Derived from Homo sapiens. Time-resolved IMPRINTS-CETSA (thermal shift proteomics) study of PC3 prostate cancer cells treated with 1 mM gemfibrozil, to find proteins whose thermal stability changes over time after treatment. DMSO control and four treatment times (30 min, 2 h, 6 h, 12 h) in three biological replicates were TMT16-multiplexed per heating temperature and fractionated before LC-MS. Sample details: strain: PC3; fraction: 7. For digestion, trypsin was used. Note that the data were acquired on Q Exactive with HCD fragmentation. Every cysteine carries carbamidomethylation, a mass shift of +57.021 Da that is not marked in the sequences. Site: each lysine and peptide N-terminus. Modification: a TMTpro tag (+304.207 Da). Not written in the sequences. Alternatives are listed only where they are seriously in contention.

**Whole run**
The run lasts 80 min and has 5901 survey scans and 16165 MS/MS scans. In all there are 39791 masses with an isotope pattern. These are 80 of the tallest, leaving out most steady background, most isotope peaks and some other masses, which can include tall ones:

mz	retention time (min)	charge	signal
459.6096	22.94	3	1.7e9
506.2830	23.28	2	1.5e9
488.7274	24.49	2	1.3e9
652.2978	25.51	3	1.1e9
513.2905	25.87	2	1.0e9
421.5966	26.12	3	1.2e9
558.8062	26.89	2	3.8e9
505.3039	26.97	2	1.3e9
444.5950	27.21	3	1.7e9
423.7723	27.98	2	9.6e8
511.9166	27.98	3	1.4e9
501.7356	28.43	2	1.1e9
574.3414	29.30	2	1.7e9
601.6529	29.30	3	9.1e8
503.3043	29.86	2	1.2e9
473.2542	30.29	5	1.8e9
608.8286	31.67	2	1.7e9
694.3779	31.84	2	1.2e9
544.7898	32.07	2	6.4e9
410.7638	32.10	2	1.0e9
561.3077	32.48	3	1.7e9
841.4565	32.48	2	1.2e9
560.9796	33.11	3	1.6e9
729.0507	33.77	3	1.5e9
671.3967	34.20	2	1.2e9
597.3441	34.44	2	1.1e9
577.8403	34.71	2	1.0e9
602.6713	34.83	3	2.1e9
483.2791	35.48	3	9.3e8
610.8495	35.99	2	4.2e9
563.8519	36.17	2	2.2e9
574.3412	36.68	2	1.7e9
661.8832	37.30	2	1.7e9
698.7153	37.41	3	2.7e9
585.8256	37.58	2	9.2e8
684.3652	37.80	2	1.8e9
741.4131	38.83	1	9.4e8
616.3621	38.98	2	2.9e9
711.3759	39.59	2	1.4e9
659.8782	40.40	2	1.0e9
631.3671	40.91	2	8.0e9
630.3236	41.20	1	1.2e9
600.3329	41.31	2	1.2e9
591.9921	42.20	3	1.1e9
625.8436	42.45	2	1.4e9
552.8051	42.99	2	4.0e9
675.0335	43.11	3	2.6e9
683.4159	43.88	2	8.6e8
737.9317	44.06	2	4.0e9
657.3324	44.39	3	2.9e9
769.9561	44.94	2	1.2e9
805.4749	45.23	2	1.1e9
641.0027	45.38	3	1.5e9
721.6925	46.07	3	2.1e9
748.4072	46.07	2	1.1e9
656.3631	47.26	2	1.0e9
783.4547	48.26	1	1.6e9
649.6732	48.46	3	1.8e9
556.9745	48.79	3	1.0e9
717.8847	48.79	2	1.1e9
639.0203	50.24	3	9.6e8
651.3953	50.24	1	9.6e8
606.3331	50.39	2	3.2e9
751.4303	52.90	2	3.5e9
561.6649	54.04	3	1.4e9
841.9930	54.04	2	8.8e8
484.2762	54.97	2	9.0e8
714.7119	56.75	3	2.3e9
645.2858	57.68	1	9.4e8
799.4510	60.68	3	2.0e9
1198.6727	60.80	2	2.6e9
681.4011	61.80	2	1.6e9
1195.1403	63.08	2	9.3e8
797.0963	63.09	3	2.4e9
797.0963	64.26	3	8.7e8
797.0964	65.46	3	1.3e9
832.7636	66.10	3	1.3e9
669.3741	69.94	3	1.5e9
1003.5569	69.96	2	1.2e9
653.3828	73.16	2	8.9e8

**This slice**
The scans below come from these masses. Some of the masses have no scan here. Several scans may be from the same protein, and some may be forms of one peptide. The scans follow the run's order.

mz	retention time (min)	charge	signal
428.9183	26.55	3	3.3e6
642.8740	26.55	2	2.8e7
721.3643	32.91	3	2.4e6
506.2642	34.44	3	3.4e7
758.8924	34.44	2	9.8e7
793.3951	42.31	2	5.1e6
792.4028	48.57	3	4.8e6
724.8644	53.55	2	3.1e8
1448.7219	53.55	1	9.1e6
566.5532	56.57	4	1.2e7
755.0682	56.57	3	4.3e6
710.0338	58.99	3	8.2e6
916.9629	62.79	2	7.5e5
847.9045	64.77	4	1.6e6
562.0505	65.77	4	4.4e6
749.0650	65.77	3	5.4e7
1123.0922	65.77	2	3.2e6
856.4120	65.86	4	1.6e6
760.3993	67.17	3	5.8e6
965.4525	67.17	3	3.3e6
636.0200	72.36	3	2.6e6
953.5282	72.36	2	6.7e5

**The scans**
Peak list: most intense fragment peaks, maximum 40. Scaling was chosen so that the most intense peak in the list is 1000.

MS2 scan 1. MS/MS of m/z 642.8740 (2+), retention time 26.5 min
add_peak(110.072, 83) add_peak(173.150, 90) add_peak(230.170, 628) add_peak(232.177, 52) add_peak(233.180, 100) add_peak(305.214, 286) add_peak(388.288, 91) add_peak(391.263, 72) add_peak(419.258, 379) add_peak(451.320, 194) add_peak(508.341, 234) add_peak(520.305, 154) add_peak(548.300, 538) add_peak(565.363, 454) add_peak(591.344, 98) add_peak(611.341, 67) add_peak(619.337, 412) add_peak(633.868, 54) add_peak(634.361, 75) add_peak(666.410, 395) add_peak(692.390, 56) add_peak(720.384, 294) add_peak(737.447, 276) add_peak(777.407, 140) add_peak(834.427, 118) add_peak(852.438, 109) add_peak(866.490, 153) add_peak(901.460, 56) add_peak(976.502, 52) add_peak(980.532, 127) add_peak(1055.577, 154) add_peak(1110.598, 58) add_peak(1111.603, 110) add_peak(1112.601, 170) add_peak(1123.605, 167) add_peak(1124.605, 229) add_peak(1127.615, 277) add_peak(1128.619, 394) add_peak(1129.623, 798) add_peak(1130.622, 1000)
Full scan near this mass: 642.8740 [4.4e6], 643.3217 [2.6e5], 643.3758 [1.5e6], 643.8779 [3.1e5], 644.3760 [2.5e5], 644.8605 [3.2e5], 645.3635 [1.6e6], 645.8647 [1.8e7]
Proposed sequence: NEATGGK
Confidence: confident, 99%
From: Tubulin beta chain (TUBB, P07437) (or a close relative)
Peak labels: 548.30 -> b2 | 565.36 -> y3 | 619.34 -> b3 | 666.41 -> y4 | 419.26 -> b1 | 720.38 -> b4 | 305.21 -> intact tag | 737.45 -> y5 | 508.34 -> y2 | 451.32 -> y1 | 520.31 -> a2 | 866.49 -> y6 | 777.41 -> b5 | 834.43 -> b6 | 591.34 -> a3 | 634.36 -> prec-NH3^2+ | 391.26 -> a1 | 692.39 -> a4 | 633.87 -> prec-H2O^2+

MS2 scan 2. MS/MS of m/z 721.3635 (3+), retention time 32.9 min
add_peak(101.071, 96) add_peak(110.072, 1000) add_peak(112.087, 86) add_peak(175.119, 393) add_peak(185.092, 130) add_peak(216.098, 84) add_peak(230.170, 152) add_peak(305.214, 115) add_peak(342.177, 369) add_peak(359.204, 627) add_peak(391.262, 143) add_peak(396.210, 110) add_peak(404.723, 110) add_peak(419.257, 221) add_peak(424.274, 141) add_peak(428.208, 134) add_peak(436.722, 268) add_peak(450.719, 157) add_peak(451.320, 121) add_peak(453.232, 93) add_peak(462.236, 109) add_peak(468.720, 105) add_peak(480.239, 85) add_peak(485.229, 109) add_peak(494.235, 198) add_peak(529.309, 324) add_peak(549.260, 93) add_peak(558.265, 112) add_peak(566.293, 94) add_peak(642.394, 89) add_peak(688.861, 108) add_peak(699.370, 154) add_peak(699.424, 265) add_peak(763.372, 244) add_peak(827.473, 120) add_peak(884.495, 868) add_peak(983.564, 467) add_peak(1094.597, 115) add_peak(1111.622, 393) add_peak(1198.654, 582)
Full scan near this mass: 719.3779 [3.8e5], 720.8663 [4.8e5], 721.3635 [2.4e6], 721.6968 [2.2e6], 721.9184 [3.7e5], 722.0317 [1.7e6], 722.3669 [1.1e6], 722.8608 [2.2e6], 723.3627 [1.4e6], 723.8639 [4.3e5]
Proposed sequence: NM(ox)M(ox)NHSQVGQGIGIPSR
Confidence: confident, 99%
From: CCR4-NOT transcription complex subunit 2 (CNOT2, Q9NZN8)
Peak labels: 110.07 -> H immonium | 884.50 -> y9 | 359.20 -> y3 | 1198.65 -> y12 | 983.56 -> y10 | 175.12 -> y1 | 1111.62 -> y11 | 342.18 -> y3-NH3 | 529.31 -> y5 | 763.37 -> b4-CH4SO | 419.26 -> b1 | 391.26 -> a1 | 185.09 -> PS internal | 827.47 -> y8 | 1094.60 -> y11-NH3 | 305.21 -> intact tag | 101.07 -> Q immonium | 566.29 -> b2 | 642.39 -> y6 | 112.09 -> R-NH3 immonium | 216.10 -> SQ internal

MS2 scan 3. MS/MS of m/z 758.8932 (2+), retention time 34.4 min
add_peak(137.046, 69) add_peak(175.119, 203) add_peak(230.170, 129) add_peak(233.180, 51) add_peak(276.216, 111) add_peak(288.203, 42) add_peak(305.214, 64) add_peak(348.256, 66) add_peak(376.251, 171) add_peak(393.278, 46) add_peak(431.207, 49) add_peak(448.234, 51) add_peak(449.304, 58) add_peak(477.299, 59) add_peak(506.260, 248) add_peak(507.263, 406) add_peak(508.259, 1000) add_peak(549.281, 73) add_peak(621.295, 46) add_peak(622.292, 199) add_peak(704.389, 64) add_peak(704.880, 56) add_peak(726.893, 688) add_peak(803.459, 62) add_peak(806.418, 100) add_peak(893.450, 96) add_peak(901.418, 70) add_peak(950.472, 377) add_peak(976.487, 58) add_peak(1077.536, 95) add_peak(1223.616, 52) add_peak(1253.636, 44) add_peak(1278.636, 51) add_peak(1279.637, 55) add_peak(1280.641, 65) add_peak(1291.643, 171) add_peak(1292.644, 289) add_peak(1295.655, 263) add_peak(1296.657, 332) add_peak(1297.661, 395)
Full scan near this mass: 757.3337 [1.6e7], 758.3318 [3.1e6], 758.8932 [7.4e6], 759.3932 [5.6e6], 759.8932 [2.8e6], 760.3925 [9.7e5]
Proposed sequence: ATM(ox)SGVTTCLR
Confidence: fairly confident, 90%
From: Tubulin beta chain (TUBB, P07437) (or a close relative)
Peak labels: 726.89 -> prec-CH4SO^2+ | 175.12 -> y1 | 376.25 -> b1 | 806.42 -> y7 | 893.45 -> y8 | 1077.54 -> y10-CH4SO | 549.28 -> y4 | 348.26 -> a1 | 305.21 -> intact tag | 704.39 -> b5-CH4SO | 803.46 -> b6-CH4SO | 477.30 -> b2 | 449.30 -> a2 | 976.49 -> y9-CH4SO | 448.23 -> y3 | 431.21 -> y3-NH3 | 288.20 -> y2

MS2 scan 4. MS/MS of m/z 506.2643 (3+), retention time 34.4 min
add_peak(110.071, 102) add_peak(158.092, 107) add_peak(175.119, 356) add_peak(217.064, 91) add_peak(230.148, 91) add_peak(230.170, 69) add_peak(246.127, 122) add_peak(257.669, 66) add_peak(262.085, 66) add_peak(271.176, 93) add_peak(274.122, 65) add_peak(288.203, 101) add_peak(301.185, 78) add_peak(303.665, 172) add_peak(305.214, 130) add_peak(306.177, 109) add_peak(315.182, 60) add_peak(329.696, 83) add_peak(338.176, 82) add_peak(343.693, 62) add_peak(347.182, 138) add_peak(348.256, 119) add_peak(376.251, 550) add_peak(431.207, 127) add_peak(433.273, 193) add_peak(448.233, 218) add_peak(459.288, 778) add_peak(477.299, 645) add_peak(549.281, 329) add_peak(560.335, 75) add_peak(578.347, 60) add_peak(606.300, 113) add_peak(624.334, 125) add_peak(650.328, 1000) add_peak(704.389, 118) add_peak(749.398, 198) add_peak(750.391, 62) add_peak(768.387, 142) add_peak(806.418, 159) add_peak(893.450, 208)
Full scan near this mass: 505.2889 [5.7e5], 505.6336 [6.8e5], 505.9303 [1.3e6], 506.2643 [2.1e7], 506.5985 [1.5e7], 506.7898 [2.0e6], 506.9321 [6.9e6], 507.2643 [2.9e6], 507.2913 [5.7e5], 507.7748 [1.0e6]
Same neutral mass as scan 3, at another charge and at about the same time. The peaks in common include scan 3's b1, b2, y1, y2, y3, y4, y7 and y8.
Proposed sequence: ATM(ox)SGVTTCLR
Confidence: confident, 99%
From: Tubulin beta chain (TUBB, P07437) (or a close relative)
Peak labels: 650.33 -> y5 | 459.29 -> b2-H2O | 477.30 -> b2 | 376.25 -> b1 | 175.12 -> y1 | 549.28 -> y4 | 448.23 -> y3 | 893.45 -> y8 | 749.40 -> y6 | 806.42 -> y7 | 768.39 -> b5 | 305.21 -> intact tag | 431.21 -> y3-NH3 | 624.33 -> b3 | 246.13 -> CL-CO internal | 348.26 -> a1 | 704.39 -> b5-CH4SO | 158.09 -> y1-NH3 | 288.20 -> y2 | 271.18 -> y2-NH3 | 560.34 -> b3-CH4SO | 262.09 -> TC internal | 274.12 -> CL internal

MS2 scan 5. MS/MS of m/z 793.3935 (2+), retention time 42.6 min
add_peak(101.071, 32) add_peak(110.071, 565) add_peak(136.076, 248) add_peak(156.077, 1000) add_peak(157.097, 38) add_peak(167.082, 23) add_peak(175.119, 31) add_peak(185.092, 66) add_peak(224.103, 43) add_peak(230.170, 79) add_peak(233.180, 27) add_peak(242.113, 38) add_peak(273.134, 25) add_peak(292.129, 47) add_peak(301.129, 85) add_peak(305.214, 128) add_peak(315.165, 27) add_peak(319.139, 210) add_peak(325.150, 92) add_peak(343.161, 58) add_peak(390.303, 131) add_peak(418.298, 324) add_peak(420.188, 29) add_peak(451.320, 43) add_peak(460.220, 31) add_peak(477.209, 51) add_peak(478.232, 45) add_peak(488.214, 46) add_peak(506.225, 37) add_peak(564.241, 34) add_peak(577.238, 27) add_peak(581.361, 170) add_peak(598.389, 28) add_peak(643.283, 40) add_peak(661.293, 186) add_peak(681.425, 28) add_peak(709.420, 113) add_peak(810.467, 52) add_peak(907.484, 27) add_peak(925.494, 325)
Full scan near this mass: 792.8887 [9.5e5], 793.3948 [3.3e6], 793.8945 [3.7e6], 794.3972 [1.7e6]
Proposed sequence: LYQTDPSGTYH
Confidence: confident, 99%
From: Proteasome subunit alpha type-7 (PSMA7, O14818) (or a close relative)
Peak labels: 156.08 -> y1 | 110.07 -> H immonium | 925.49 -> b5 | 418.30 -> b1 | 136.08 -> Y immonium | 319.14 -> y2 | 661.29 -> y6 | 581.36 -> b2 | 390.30 -> a1 | 305.21 -> intact tag | 709.42 -> b3 | 301.13 -> y2-H2O | 185.09 -> PS internal | 343.16 -> PSGT internal | 810.47 -> b4 | 477.21 -> y4 | 292.13 -> YQ internal | 224.10 -> PSG-H2O internal | 643.28 -> y6-H2O | 157.10 -> PS-CO internal | 242.11 -> PSG internal | 506.23 -> PSGTY internal | 564.24 -> y5 | 101.07 -> Q immonium | 420.19 -> y3 | 681.43 -> a3 | 907.48 -> b5-H2O | 167.08 -> PS-H2O internal

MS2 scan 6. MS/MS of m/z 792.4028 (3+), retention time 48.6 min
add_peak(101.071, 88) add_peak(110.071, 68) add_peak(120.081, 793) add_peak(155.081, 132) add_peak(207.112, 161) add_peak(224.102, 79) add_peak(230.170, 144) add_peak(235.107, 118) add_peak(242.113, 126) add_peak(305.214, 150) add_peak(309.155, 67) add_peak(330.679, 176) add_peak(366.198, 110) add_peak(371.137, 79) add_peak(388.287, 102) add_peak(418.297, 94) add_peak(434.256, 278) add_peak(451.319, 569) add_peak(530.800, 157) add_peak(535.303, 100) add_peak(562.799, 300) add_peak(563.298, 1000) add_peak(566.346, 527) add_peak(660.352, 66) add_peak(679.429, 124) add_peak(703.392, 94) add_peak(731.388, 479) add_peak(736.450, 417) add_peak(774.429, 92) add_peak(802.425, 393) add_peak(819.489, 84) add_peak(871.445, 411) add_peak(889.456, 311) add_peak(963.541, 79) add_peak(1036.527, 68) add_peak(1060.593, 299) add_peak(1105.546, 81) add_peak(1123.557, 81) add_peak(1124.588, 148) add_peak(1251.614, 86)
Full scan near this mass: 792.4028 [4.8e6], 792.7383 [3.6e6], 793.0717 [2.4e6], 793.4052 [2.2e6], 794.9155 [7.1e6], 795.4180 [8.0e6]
Proposed sequence: EEPAASFSQPGSM(ox)GLDK
Confidence: fairly confident, 85%
Could also be: EEPAASFSQP(ox)GSMGLDK (doubtful, 10%)
The doubt is over which residue is modified.
From: Multiple coagulation factor deficiency protein 2 (MCFD2, Q8NI22)
Peak labels (first sequence): 563.30 -> b2 | 120.08 -> F immonium | 451.32 -> y1 | 566.35 -> y2 | 731.39 -> b4 | 736.45 -> y4 | 871.45 -> b6-H2O | 802.43 -> b5 | 889.46 -> b6 | 562.80 -> y8^2+ | 1060.59 -> y8-CH4SO | 434.26 -> b1 | 207.11 -> SF-CO internal | 530.80 -> y8-CH4SO^2+ | 305.21 -> intact tag | 1124.59 -> y8 | 155.08 -> PG internal | 242.11 -> PGS internal | 679.43 -> y3 | 235.11 -> SF internal | 535.30 -> a2 | 703.39 -> a4 | 774.43 -> a5 | 101.07 -> Q immonium | 1251.61 -> b9 | 819.49 -> y5-CH4SO | 1105.55 -> b8-H2O | 1123.56 -> b8 | 224.10 -> PGS-H2O internal | 963.54 -> y7-CH4SO | 1036.53 -> b7 | 660.35 -> b3

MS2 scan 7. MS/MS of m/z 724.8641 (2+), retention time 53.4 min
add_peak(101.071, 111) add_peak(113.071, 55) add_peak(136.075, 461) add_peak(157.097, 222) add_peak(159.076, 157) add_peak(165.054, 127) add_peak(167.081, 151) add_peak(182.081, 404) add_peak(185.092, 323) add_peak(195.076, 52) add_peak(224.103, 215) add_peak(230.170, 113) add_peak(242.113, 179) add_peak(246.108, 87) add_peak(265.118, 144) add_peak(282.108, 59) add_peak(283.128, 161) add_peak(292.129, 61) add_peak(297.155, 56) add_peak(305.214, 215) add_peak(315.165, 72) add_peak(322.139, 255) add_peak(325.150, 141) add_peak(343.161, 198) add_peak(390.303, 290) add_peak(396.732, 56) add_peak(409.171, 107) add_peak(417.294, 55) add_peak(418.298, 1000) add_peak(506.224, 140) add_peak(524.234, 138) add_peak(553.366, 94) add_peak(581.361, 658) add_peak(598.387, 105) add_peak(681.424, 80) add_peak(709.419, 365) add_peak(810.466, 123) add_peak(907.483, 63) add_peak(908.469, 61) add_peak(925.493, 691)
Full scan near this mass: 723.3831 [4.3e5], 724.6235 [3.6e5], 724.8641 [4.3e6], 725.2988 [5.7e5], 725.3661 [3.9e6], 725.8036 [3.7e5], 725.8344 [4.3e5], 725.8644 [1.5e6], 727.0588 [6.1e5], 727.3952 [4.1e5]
Compared with scan 5, this peptide measures about 137.06 Da lighter. The peaks in common include that scan's b1, b2, b3, b4 and b5. Shifted by that mass: scan 5's y2 to 182.08 (y1 here), y3 to 283.13 (y2 here), y6 to 524.23 (y5 here).
Proposed sequence: LYQTDPSGTY
Confidence: confident, 99%
From: Proteasome subunit alpha type-7 (PSMA7, O14818) (or a close relative)
Peak labels: 418.30 -> b1 | 925.49 -> b5 | 581.36 -> b2 | 136.08 -> Y immonium | 182.08 -> y1 | 709.42 -> b3 | 185.09 -> PS internal | 390.30 -> a1 | 322.14 -> y3-H2O | 157.10 -> PS-CO internal | 305.21 -> intact tag | 224.10 -> PSG-H2O internal | 343.16 -> PSGT internal | 242.11 -> PSG internal | 283.13 -> y2 | 159.08 -> GT internal | 167.08 -> PS-H2O internal | 265.12 -> y2-H2O | 506.22 -> y5-H2O | 524.23 -> y5 | 810.47 -> b4 | 101.07 -> Q immonium | 409.17 -> y4-H2O | 553.37 -> a2 | 246.11 -> SGT internal | 681.42 -> a3 | 907.48 -> b5-H2O | 292.13 -> YQ internal | 908.47 -> b5-NH3

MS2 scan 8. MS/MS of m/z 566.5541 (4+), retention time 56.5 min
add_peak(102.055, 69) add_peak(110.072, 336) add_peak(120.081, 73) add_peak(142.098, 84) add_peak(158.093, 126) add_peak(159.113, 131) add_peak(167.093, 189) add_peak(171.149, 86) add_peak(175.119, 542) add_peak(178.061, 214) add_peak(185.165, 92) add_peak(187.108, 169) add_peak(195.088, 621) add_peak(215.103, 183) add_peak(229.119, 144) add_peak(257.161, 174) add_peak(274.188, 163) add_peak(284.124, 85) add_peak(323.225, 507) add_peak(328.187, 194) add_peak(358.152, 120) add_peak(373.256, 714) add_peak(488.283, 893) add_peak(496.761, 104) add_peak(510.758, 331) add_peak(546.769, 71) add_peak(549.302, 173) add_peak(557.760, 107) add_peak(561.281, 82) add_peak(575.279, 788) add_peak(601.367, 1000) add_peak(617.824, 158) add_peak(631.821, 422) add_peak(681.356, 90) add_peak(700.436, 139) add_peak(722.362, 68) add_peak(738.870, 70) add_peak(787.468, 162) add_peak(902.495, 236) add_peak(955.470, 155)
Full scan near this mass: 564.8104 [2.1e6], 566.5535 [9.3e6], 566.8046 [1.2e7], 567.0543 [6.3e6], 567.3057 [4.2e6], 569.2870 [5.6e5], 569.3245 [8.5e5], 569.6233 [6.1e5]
Proposed sequence: GHYTEGAELVDSVLDVVR
Confidence: confident, 99%
From: Tubulin beta chain (TUBB, P07437) (or a close relative)
Peak labels: 601.37 -> y5 | 488.28 -> y4 | 575.28 -> b8^2+ | 373.26 -> y3 | 175.12 -> y1 | 631.82 -> b9^2+ | 110.07 -> H immonium | 510.76 -> b7^2+ | 902.50 -> y8 | 328.19 -> LVD internal | 215.10 -> VD internal | 257.16 -> y2-NH3 | 187.11 -> SV internal | 274.19 -> y2 | 787.47 -> y7 | 229.12 -> LD internal | 700.44 -> y6 | 159.11 -> SV-CO internal | 158.09 -> y1-NH3 | 681.36 -> b10^2+ | 738.87 -> b11^2+ | 102.06 -> E immonium

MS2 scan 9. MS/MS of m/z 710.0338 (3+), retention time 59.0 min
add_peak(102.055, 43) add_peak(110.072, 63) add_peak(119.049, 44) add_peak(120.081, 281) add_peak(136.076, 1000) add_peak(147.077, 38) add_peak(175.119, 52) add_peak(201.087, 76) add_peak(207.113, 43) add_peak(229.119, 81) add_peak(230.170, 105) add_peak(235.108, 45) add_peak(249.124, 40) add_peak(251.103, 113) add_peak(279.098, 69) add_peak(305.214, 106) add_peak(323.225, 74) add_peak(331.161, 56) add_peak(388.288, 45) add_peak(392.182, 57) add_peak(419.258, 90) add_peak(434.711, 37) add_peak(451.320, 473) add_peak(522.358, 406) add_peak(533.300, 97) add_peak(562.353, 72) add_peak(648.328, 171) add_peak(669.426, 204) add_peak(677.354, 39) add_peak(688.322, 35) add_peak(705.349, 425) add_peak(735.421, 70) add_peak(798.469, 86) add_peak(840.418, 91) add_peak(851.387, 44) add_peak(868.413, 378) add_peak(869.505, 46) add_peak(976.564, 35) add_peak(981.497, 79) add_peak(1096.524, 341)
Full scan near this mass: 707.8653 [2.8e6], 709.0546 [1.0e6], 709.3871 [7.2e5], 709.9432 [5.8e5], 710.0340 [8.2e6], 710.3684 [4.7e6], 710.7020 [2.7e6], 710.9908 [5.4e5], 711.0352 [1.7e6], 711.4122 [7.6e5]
Proposed sequence: NNDGYIDYAEFAK
Confidence: confident, 99%
From: Multiple coagulation factor deficiency protein 2 (MCFD2, Q8NI22)
Peak labels: 136.08 -> Y immonium | 451.32 -> y1 | 705.35 -> b4 | 522.36 -> y2 | 868.41 -> b5 | 1096.52 -> b7 | 120.08 -> F immonium | 669.43 -> y3 | 648.33 -> b3 | 251.10 -> DY-CO internal | 305.21 -> intact tag | 533.30 -> b2 | 840.42 -> a5 | 419.26 -> b1 | 798.47 -> y4 | 229.12 -> ID internal | 981.50 -> b6 | 201.09 -> AE internal | 279.10 -> DY internal | 392.18 -> YID internal | 869.51 -> y5 | 235.11 -> YA internal | 851.39 -> b5-NH3 | 207.11 -> YA-CO internal | 102.06 -> E immonium | 677.35 -> a4 | 688.32 -> b4-NH3

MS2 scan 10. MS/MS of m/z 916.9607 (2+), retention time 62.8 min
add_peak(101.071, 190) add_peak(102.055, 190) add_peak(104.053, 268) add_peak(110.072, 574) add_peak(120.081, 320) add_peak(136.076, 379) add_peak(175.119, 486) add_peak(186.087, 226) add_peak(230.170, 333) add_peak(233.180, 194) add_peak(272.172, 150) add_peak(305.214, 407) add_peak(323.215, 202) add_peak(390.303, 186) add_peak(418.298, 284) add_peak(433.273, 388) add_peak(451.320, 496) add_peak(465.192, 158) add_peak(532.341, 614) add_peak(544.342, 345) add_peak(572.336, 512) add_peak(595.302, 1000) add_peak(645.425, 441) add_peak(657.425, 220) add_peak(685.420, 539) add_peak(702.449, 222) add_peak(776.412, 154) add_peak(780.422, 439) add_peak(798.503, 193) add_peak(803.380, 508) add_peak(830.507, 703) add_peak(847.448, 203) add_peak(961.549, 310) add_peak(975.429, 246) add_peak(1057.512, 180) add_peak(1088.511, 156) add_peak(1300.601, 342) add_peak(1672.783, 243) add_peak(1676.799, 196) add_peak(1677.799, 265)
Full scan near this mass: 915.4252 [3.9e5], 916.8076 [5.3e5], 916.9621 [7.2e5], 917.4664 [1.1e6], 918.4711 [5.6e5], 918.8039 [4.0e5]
Proposed sequence: IDNEALYDICFR
Confidence: confident, 99%
From: Tubulin beta chain (TUBB, P07437) (or a close relative)
Peak labels: 595.30 -> y4 | 175.12 -> y1 | 305.21 -> intact tag | 136.08 -> Y immonium | 1300.60 -> y10 | 120.08 -> F immonium | 418.30 -> b1 | 847.45 -> b5 | 102.06 -> E immonium | 390.30 -> a1 | 1057.51 -> y8 | 465.19 -> y3-NH3 | 776.41 -> b4

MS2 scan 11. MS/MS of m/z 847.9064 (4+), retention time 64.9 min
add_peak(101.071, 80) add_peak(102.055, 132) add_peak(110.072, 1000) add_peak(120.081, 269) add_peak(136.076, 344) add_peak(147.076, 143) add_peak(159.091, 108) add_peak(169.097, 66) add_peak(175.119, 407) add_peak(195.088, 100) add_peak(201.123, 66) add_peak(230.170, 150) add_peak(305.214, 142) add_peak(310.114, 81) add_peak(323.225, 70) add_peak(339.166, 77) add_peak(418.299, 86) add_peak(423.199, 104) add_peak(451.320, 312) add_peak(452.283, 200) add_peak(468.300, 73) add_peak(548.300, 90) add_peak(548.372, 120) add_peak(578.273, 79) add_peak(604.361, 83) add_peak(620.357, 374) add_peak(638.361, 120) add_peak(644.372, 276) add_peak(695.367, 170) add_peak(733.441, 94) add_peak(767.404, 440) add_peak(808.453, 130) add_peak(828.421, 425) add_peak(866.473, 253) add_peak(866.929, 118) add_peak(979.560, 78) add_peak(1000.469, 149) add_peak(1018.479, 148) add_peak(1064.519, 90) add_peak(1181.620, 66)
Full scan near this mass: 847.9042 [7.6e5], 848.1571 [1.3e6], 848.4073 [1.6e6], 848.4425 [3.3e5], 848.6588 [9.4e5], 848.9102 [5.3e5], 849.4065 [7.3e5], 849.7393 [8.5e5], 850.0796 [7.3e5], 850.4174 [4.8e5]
Proposed sequence: unidentified

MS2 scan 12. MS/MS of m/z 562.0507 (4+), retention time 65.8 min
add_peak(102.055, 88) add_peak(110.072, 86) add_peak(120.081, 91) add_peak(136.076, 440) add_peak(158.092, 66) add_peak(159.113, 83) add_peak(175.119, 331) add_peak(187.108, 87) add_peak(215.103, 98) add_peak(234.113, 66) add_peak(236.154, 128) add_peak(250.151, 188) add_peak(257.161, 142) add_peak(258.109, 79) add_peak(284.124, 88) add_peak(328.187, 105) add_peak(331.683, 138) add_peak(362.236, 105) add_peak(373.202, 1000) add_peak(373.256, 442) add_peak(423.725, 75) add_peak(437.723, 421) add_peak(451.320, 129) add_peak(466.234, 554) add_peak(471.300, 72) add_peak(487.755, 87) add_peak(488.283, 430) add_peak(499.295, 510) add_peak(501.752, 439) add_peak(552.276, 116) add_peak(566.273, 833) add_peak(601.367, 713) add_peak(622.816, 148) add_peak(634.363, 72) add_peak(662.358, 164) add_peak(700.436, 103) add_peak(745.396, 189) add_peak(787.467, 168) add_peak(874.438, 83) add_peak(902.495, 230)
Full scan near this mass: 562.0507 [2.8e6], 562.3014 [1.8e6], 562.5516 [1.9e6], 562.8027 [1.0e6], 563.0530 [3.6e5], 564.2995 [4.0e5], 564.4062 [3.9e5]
Compared with scan 8, the neutral mass is about 18.01 Da lighter. Recurring here: scan 8's y1, y3, y4, y5, y6, y7 and y8. Moved by the same mass, divided by the ion's charge: that scan's b7^2+ to 501.75, b8^2+ to 566.27, b9^2+ to 622.82.
Proposed sequence: GHYT(-h2o)EGAELVDSVLDVVR
Confidence: fairly confident, 90%
From: Tubulin beta chain (TUBB, P07437) (or a close relative)
Peak labels: 373.20 -> b4^2+ | 566.27 -> b8^2+ | 601.37 -> y5 | 466.23 -> b6^2+ | 499.30 -> b2 | 373.26 -> y3 | 136.08 -> Y immonium | 501.75 -> b7^2+ | 488.28 -> y4 | 437.72 -> b5^2+ | 175.12 -> y1 | 902.50 -> y8 | 745.40 -> b4 | 250.15 -> b2^2+ | 787.47 -> y7 | 662.36 -> b3 | 622.82 -> b9^2+ | 257.16 -> y2-NH3 | 331.68 -> b3^2+ | 328.19 -> LVD internal | 362.24 -> b1 | 700.44 -> y6 | 215.10 -> VD internal | 102.06 -> E immonium | 187.11 -> SV internal | 110.07 -> H immonium | 159.11 -> SV-CO internal | 874.44 -> b5 | 258.11 -> EGA internal | 634.36 -> a3 | 471.30 -> a2 | 158.09 -> y1-NH3

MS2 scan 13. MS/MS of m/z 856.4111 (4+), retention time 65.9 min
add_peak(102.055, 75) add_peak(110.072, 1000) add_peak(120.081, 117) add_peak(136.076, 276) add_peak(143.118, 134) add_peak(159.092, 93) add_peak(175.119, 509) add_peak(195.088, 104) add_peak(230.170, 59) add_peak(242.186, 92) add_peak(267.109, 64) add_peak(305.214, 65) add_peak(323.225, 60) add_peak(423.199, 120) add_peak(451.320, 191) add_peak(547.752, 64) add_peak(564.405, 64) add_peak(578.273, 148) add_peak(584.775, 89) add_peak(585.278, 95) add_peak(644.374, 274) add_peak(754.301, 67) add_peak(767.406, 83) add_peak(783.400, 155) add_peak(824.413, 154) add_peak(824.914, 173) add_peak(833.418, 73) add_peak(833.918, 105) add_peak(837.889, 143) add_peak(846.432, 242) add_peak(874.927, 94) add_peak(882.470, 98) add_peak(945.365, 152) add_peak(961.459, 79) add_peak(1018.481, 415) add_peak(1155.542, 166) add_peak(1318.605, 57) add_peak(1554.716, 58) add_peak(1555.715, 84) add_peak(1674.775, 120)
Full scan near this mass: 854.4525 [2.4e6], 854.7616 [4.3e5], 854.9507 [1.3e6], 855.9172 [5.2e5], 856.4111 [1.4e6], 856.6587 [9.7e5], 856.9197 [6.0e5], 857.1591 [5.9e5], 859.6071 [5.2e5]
Proposed sequence: FW(ox)EVISDEHGIDPTGTYHGDSDLQLDR
Confidence: tentative, 40%
From: Tubulin beta chain (TUBB, P07437), if the peptide is right
Peak labels: 110.07 -> H immonium | 175.12 -> y1 | 1018.48 -> y9 | 136.08 -> Y immonium | 644.37 -> y5 | 846.43 -> y7 | 1155.54 -> y10 | 783.40 -> b3 | 578.27 -> y10^2+ | 837.89 -> y15^2+ | 1674.78 -> y15 | 423.20 -> HGID internal | 120.08 -> F immonium | 195.09 -> HG internal | 882.47 -> b4 | 874.93 -> b12^2+ | 159.09 -> W immonium | 961.46 -> y8 | 102.06 -> E immonium | 305.21 -> intact tag | 267.11 -> EH internal | 1318.61 -> y11

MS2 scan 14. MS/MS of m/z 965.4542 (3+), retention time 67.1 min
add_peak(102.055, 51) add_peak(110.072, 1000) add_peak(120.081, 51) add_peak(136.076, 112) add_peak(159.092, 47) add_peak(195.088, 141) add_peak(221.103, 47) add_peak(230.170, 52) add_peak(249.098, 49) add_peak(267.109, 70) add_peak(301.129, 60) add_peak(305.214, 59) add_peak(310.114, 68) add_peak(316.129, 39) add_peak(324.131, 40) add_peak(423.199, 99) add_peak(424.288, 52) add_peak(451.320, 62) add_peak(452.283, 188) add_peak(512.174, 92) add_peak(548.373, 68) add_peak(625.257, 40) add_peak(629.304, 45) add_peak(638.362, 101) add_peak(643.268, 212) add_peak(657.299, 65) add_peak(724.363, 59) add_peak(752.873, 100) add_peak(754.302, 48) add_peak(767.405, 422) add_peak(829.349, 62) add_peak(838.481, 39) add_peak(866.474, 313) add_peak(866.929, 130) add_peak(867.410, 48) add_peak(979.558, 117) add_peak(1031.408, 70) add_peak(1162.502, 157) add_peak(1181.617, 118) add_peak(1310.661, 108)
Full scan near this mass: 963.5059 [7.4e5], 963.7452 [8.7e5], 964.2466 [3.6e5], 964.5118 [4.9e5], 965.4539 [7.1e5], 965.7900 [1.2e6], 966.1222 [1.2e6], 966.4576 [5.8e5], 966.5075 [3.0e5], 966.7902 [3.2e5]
Proposed sequence: FWEVISDEHGIDPTGTYHGDSDL
Confidence: confident, 99%
From: Tubulin beta chain (TUBB, P07437) (or a close relative)
Peak labels: 110.07 -> H immonium | 767.41 -> b3 | 866.47 -> b4 | 643.27 -> y6 | 452.28 -> b1 | 1162.50 -> y11 | 195.09 -> HG internal | 866.93 -> b12^2+ | 1181.62 -> b7 | 979.56 -> b5 | 136.08 -> Y immonium | 1310.66 -> b8 | 638.36 -> b2 | 752.87 -> b10^2+ | 423.20 -> HGID internal | 267.11 -> EH internal | 310.11 -> HGD internal | 657.30 -> PTGTYH internal | 301.13 -> YH internal | 305.21 -> intact tag | 724.36 -> b9^2+ | 424.29 -> a1 | 102.06 -> E immonium | 120.08 -> F immonium | 249.10 -> EH-H2O internal | 159.09 -> W immonium | 324.13 -> EHG internal | 625.26 -> y6-H2O | 838.48 -> a4 | 316.13 -> WE internal

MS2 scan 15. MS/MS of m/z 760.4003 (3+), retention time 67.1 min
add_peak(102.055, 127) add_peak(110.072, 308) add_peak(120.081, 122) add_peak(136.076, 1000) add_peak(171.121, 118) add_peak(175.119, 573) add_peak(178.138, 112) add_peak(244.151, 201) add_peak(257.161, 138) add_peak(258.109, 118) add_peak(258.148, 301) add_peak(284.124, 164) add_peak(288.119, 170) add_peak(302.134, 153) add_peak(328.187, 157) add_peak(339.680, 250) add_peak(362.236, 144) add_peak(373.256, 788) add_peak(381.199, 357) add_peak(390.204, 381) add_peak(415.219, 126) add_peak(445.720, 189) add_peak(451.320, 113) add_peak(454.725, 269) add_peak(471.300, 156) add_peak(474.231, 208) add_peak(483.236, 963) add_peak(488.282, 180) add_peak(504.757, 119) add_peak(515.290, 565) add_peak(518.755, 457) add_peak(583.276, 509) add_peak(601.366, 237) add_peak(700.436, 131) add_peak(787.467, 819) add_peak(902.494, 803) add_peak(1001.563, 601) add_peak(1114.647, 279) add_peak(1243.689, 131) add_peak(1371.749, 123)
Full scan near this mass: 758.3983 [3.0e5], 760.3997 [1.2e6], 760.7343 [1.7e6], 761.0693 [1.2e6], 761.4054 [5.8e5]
Relative to scan 8, the neutral mass is about 15.99 Da heavier. The peaks in common include that scan's y1, y3, y4, y5, y6, y7 and y8. Shifted by that mass, divided by the ion's charge: that scan's b7^2+ to 518.76, b8^2+ to 583.28.
Proposed sequence: GH(ox)YTEGAELVDSVLDVVR
Confidence: fairly confident, 90%
From: Tubulin beta chain (TUBB, P07437) (or a close relative)
Peak labels: 136.08 -> Y immonium | 483.24 -> b6^2+ | 787.47 -> y7 | 902.49 -> y8 | 373.26 -> y3 | 1001.56 -> y9 | 175.12 -> y1 | 515.29 -> b2 | 583.28 -> b8^2+ | 518.76 -> b7^2+ | 390.20 -> b4^2+ | 381.20 -> b4-H2O^2+ | 110.07 -> H immonium | 258.15 -> b2^2+ | 1114.65 -> y10 | 454.73 -> b5^2+ | 339.68 -> b3^2+ | 601.37 -> y5 | 474.23 -> b6-H2O^2+ | 445.72 -> b5-H2O^2+ | 488.28 -> y4 | 288.12 -> TEG internal | 284.12 -> VDS-H2O internal | 328.19 -> LVD internal | 302.13 -> VDS internal | 362.24 -> b1 | 257.16 -> y2-NH3 | 1243.69 -> y11 | 700.44 -> y6 | 102.06 -> E immonium | 415.22 -> LVDS internal | 1371.75 -> y13 | 258.11 -> EGA internal

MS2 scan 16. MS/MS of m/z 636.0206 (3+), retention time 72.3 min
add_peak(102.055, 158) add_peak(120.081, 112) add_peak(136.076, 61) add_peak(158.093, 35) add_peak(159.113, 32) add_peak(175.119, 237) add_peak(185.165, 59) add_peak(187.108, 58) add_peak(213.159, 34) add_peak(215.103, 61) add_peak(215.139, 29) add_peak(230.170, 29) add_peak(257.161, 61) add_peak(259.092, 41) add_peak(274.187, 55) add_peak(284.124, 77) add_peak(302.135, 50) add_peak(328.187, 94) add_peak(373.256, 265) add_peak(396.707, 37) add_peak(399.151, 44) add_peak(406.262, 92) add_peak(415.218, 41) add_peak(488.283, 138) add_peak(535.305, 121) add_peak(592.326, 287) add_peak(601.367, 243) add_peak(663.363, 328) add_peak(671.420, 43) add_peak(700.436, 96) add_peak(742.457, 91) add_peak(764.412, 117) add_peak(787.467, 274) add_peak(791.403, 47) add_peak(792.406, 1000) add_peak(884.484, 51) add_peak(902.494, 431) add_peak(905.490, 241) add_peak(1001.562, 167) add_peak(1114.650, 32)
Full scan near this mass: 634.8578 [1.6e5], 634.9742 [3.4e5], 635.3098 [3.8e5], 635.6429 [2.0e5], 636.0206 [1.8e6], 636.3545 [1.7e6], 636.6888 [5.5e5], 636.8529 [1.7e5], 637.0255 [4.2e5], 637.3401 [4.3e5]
Compared with scan 8, this peptide measures about 357.15 Da lighter. Recurring here: scan 8's y1, y2, y3, y4, y5, y6, y7 and y8.
Proposed sequence: TEGAELVDSVLDVVR
Confidence: confident, 99%
From: Tubulin beta chain (TUBB, P07437) (or a close relative)
Peak labels: 792.41 -> b5 | 902.49 -> y8 | 663.36 -> b4 | 592.33 -> b3 | 787.47 -> y7 | 373.26 -> y3 | 601.37 -> y5 | 905.49 -> b6 | 175.12 -> y1 | 1001.56 -> y9 | 102.06 -> E immonium | 488.28 -> y4 | 535.31 -> b2 | 764.41 -> a5 | 700.44 -> y6 | 328.19 -> LVD internal | 406.26 -> b1 | 284.12 -> VDS-H2O internal | 257.16 -> y2-NH3 | 215.10 -> VD internal | 185.17 -> LV-CO internal | 187.11 -> SV internal | 274.19 -> y2 | 884.48 -> y8-H2O | 302.14 -> VDS internal | 415.22 -> LVDS internal | 158.09 -> y1-NH3 | 213.16 -> LV internal | 159.11 -> SV-CO internal | 1114.65 -> y10

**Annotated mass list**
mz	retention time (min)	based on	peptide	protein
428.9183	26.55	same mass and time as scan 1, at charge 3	NEATGGK	TUBB (or a close relative)
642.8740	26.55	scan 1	NEATGGK	TUBB (or a close relative)
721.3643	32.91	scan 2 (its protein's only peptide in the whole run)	NM(ox)M(ox)NHSQVGQGIGIPSR	CNOT2 (rests on one peptide)
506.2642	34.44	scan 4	ATM(ox)SGVTTCLR	TUBB (or a close relative)
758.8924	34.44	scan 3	ATM(ox)SGVTTCLR	TUBB (or a close relative)
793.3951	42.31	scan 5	LYQTDPSGTYH	PSMA7 (or a close relative)
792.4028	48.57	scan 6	EEPAASFSQPGSM(ox)GLDK (site uncertain)	MCFD2
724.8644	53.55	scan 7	LYQTDPSGTY	PSMA7 (or a close relative)
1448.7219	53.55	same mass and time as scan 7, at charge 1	LYQTDPSGTY	PSMA7 (or a close relative)
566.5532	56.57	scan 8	GHYTEGAELVDSVLDVVR	TUBB (or a close relative)
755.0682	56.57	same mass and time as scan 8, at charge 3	GHYTEGAELVDSVLDVVR	TUBB (or a close relative)
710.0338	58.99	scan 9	NNDGYIDYAEFAK	MCFD2
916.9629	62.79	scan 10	IDNEALYDICFR	TUBB (or a close relative)
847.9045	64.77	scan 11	unknown	-
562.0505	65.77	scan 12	GHYT(-h2o)EGAELVDSVLDVVR	TUBB (or a close relative)
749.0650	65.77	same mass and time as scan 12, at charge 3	GHYT(-h2o)EGAELVDSVLDVVR	TUBB (or a close relative)
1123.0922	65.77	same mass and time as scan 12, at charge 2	GHYT(-h2o)EGAELVDSVLDVVR	TUBB (or a close relative)
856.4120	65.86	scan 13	FW(ox)EVISDEHGIDPTGTYHGDSDLQLDR (only a guess)	TUBB, if the peptide is right
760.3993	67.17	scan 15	GH(ox)YTEGAELVDSVLDVVR	TUBB (or a close relative)
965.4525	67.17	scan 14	FWEVISDEHGIDPTGTYHGDSDL	TUBB (or a close relative)
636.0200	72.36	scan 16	TEGAELVDSVLDVVR	TUBB (or a close relative)
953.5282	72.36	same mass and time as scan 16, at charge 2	TEGAELVDSVLDVVR	TUBB (or a close relative)

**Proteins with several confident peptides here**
- Scans 1, 3, 4, 8, 10, 12, 14, 15 and 16: 6 peptides of Tubulin beta chain (TUBB, P07437). These scans cover residues 20-42, 52-58, 104-121, 202-213 and 231-241 of its 444 residues. Each could also come from a close relative. Scan 13 may belong here too.
- Scans 5 and 7: 2 peptides of Proteasome subunit alpha type-7 (PSMA7, O14818). These scans cover residues 144-154 of its 248 residues. Each could also come from a close relative.
- Scans 6 and 9: 2 peptides of Multiple coagulation factor deficiency protein 2 (MCFD2, Q8NI22). These scans cover residues 27-43 and 131-143 of its 146 residues.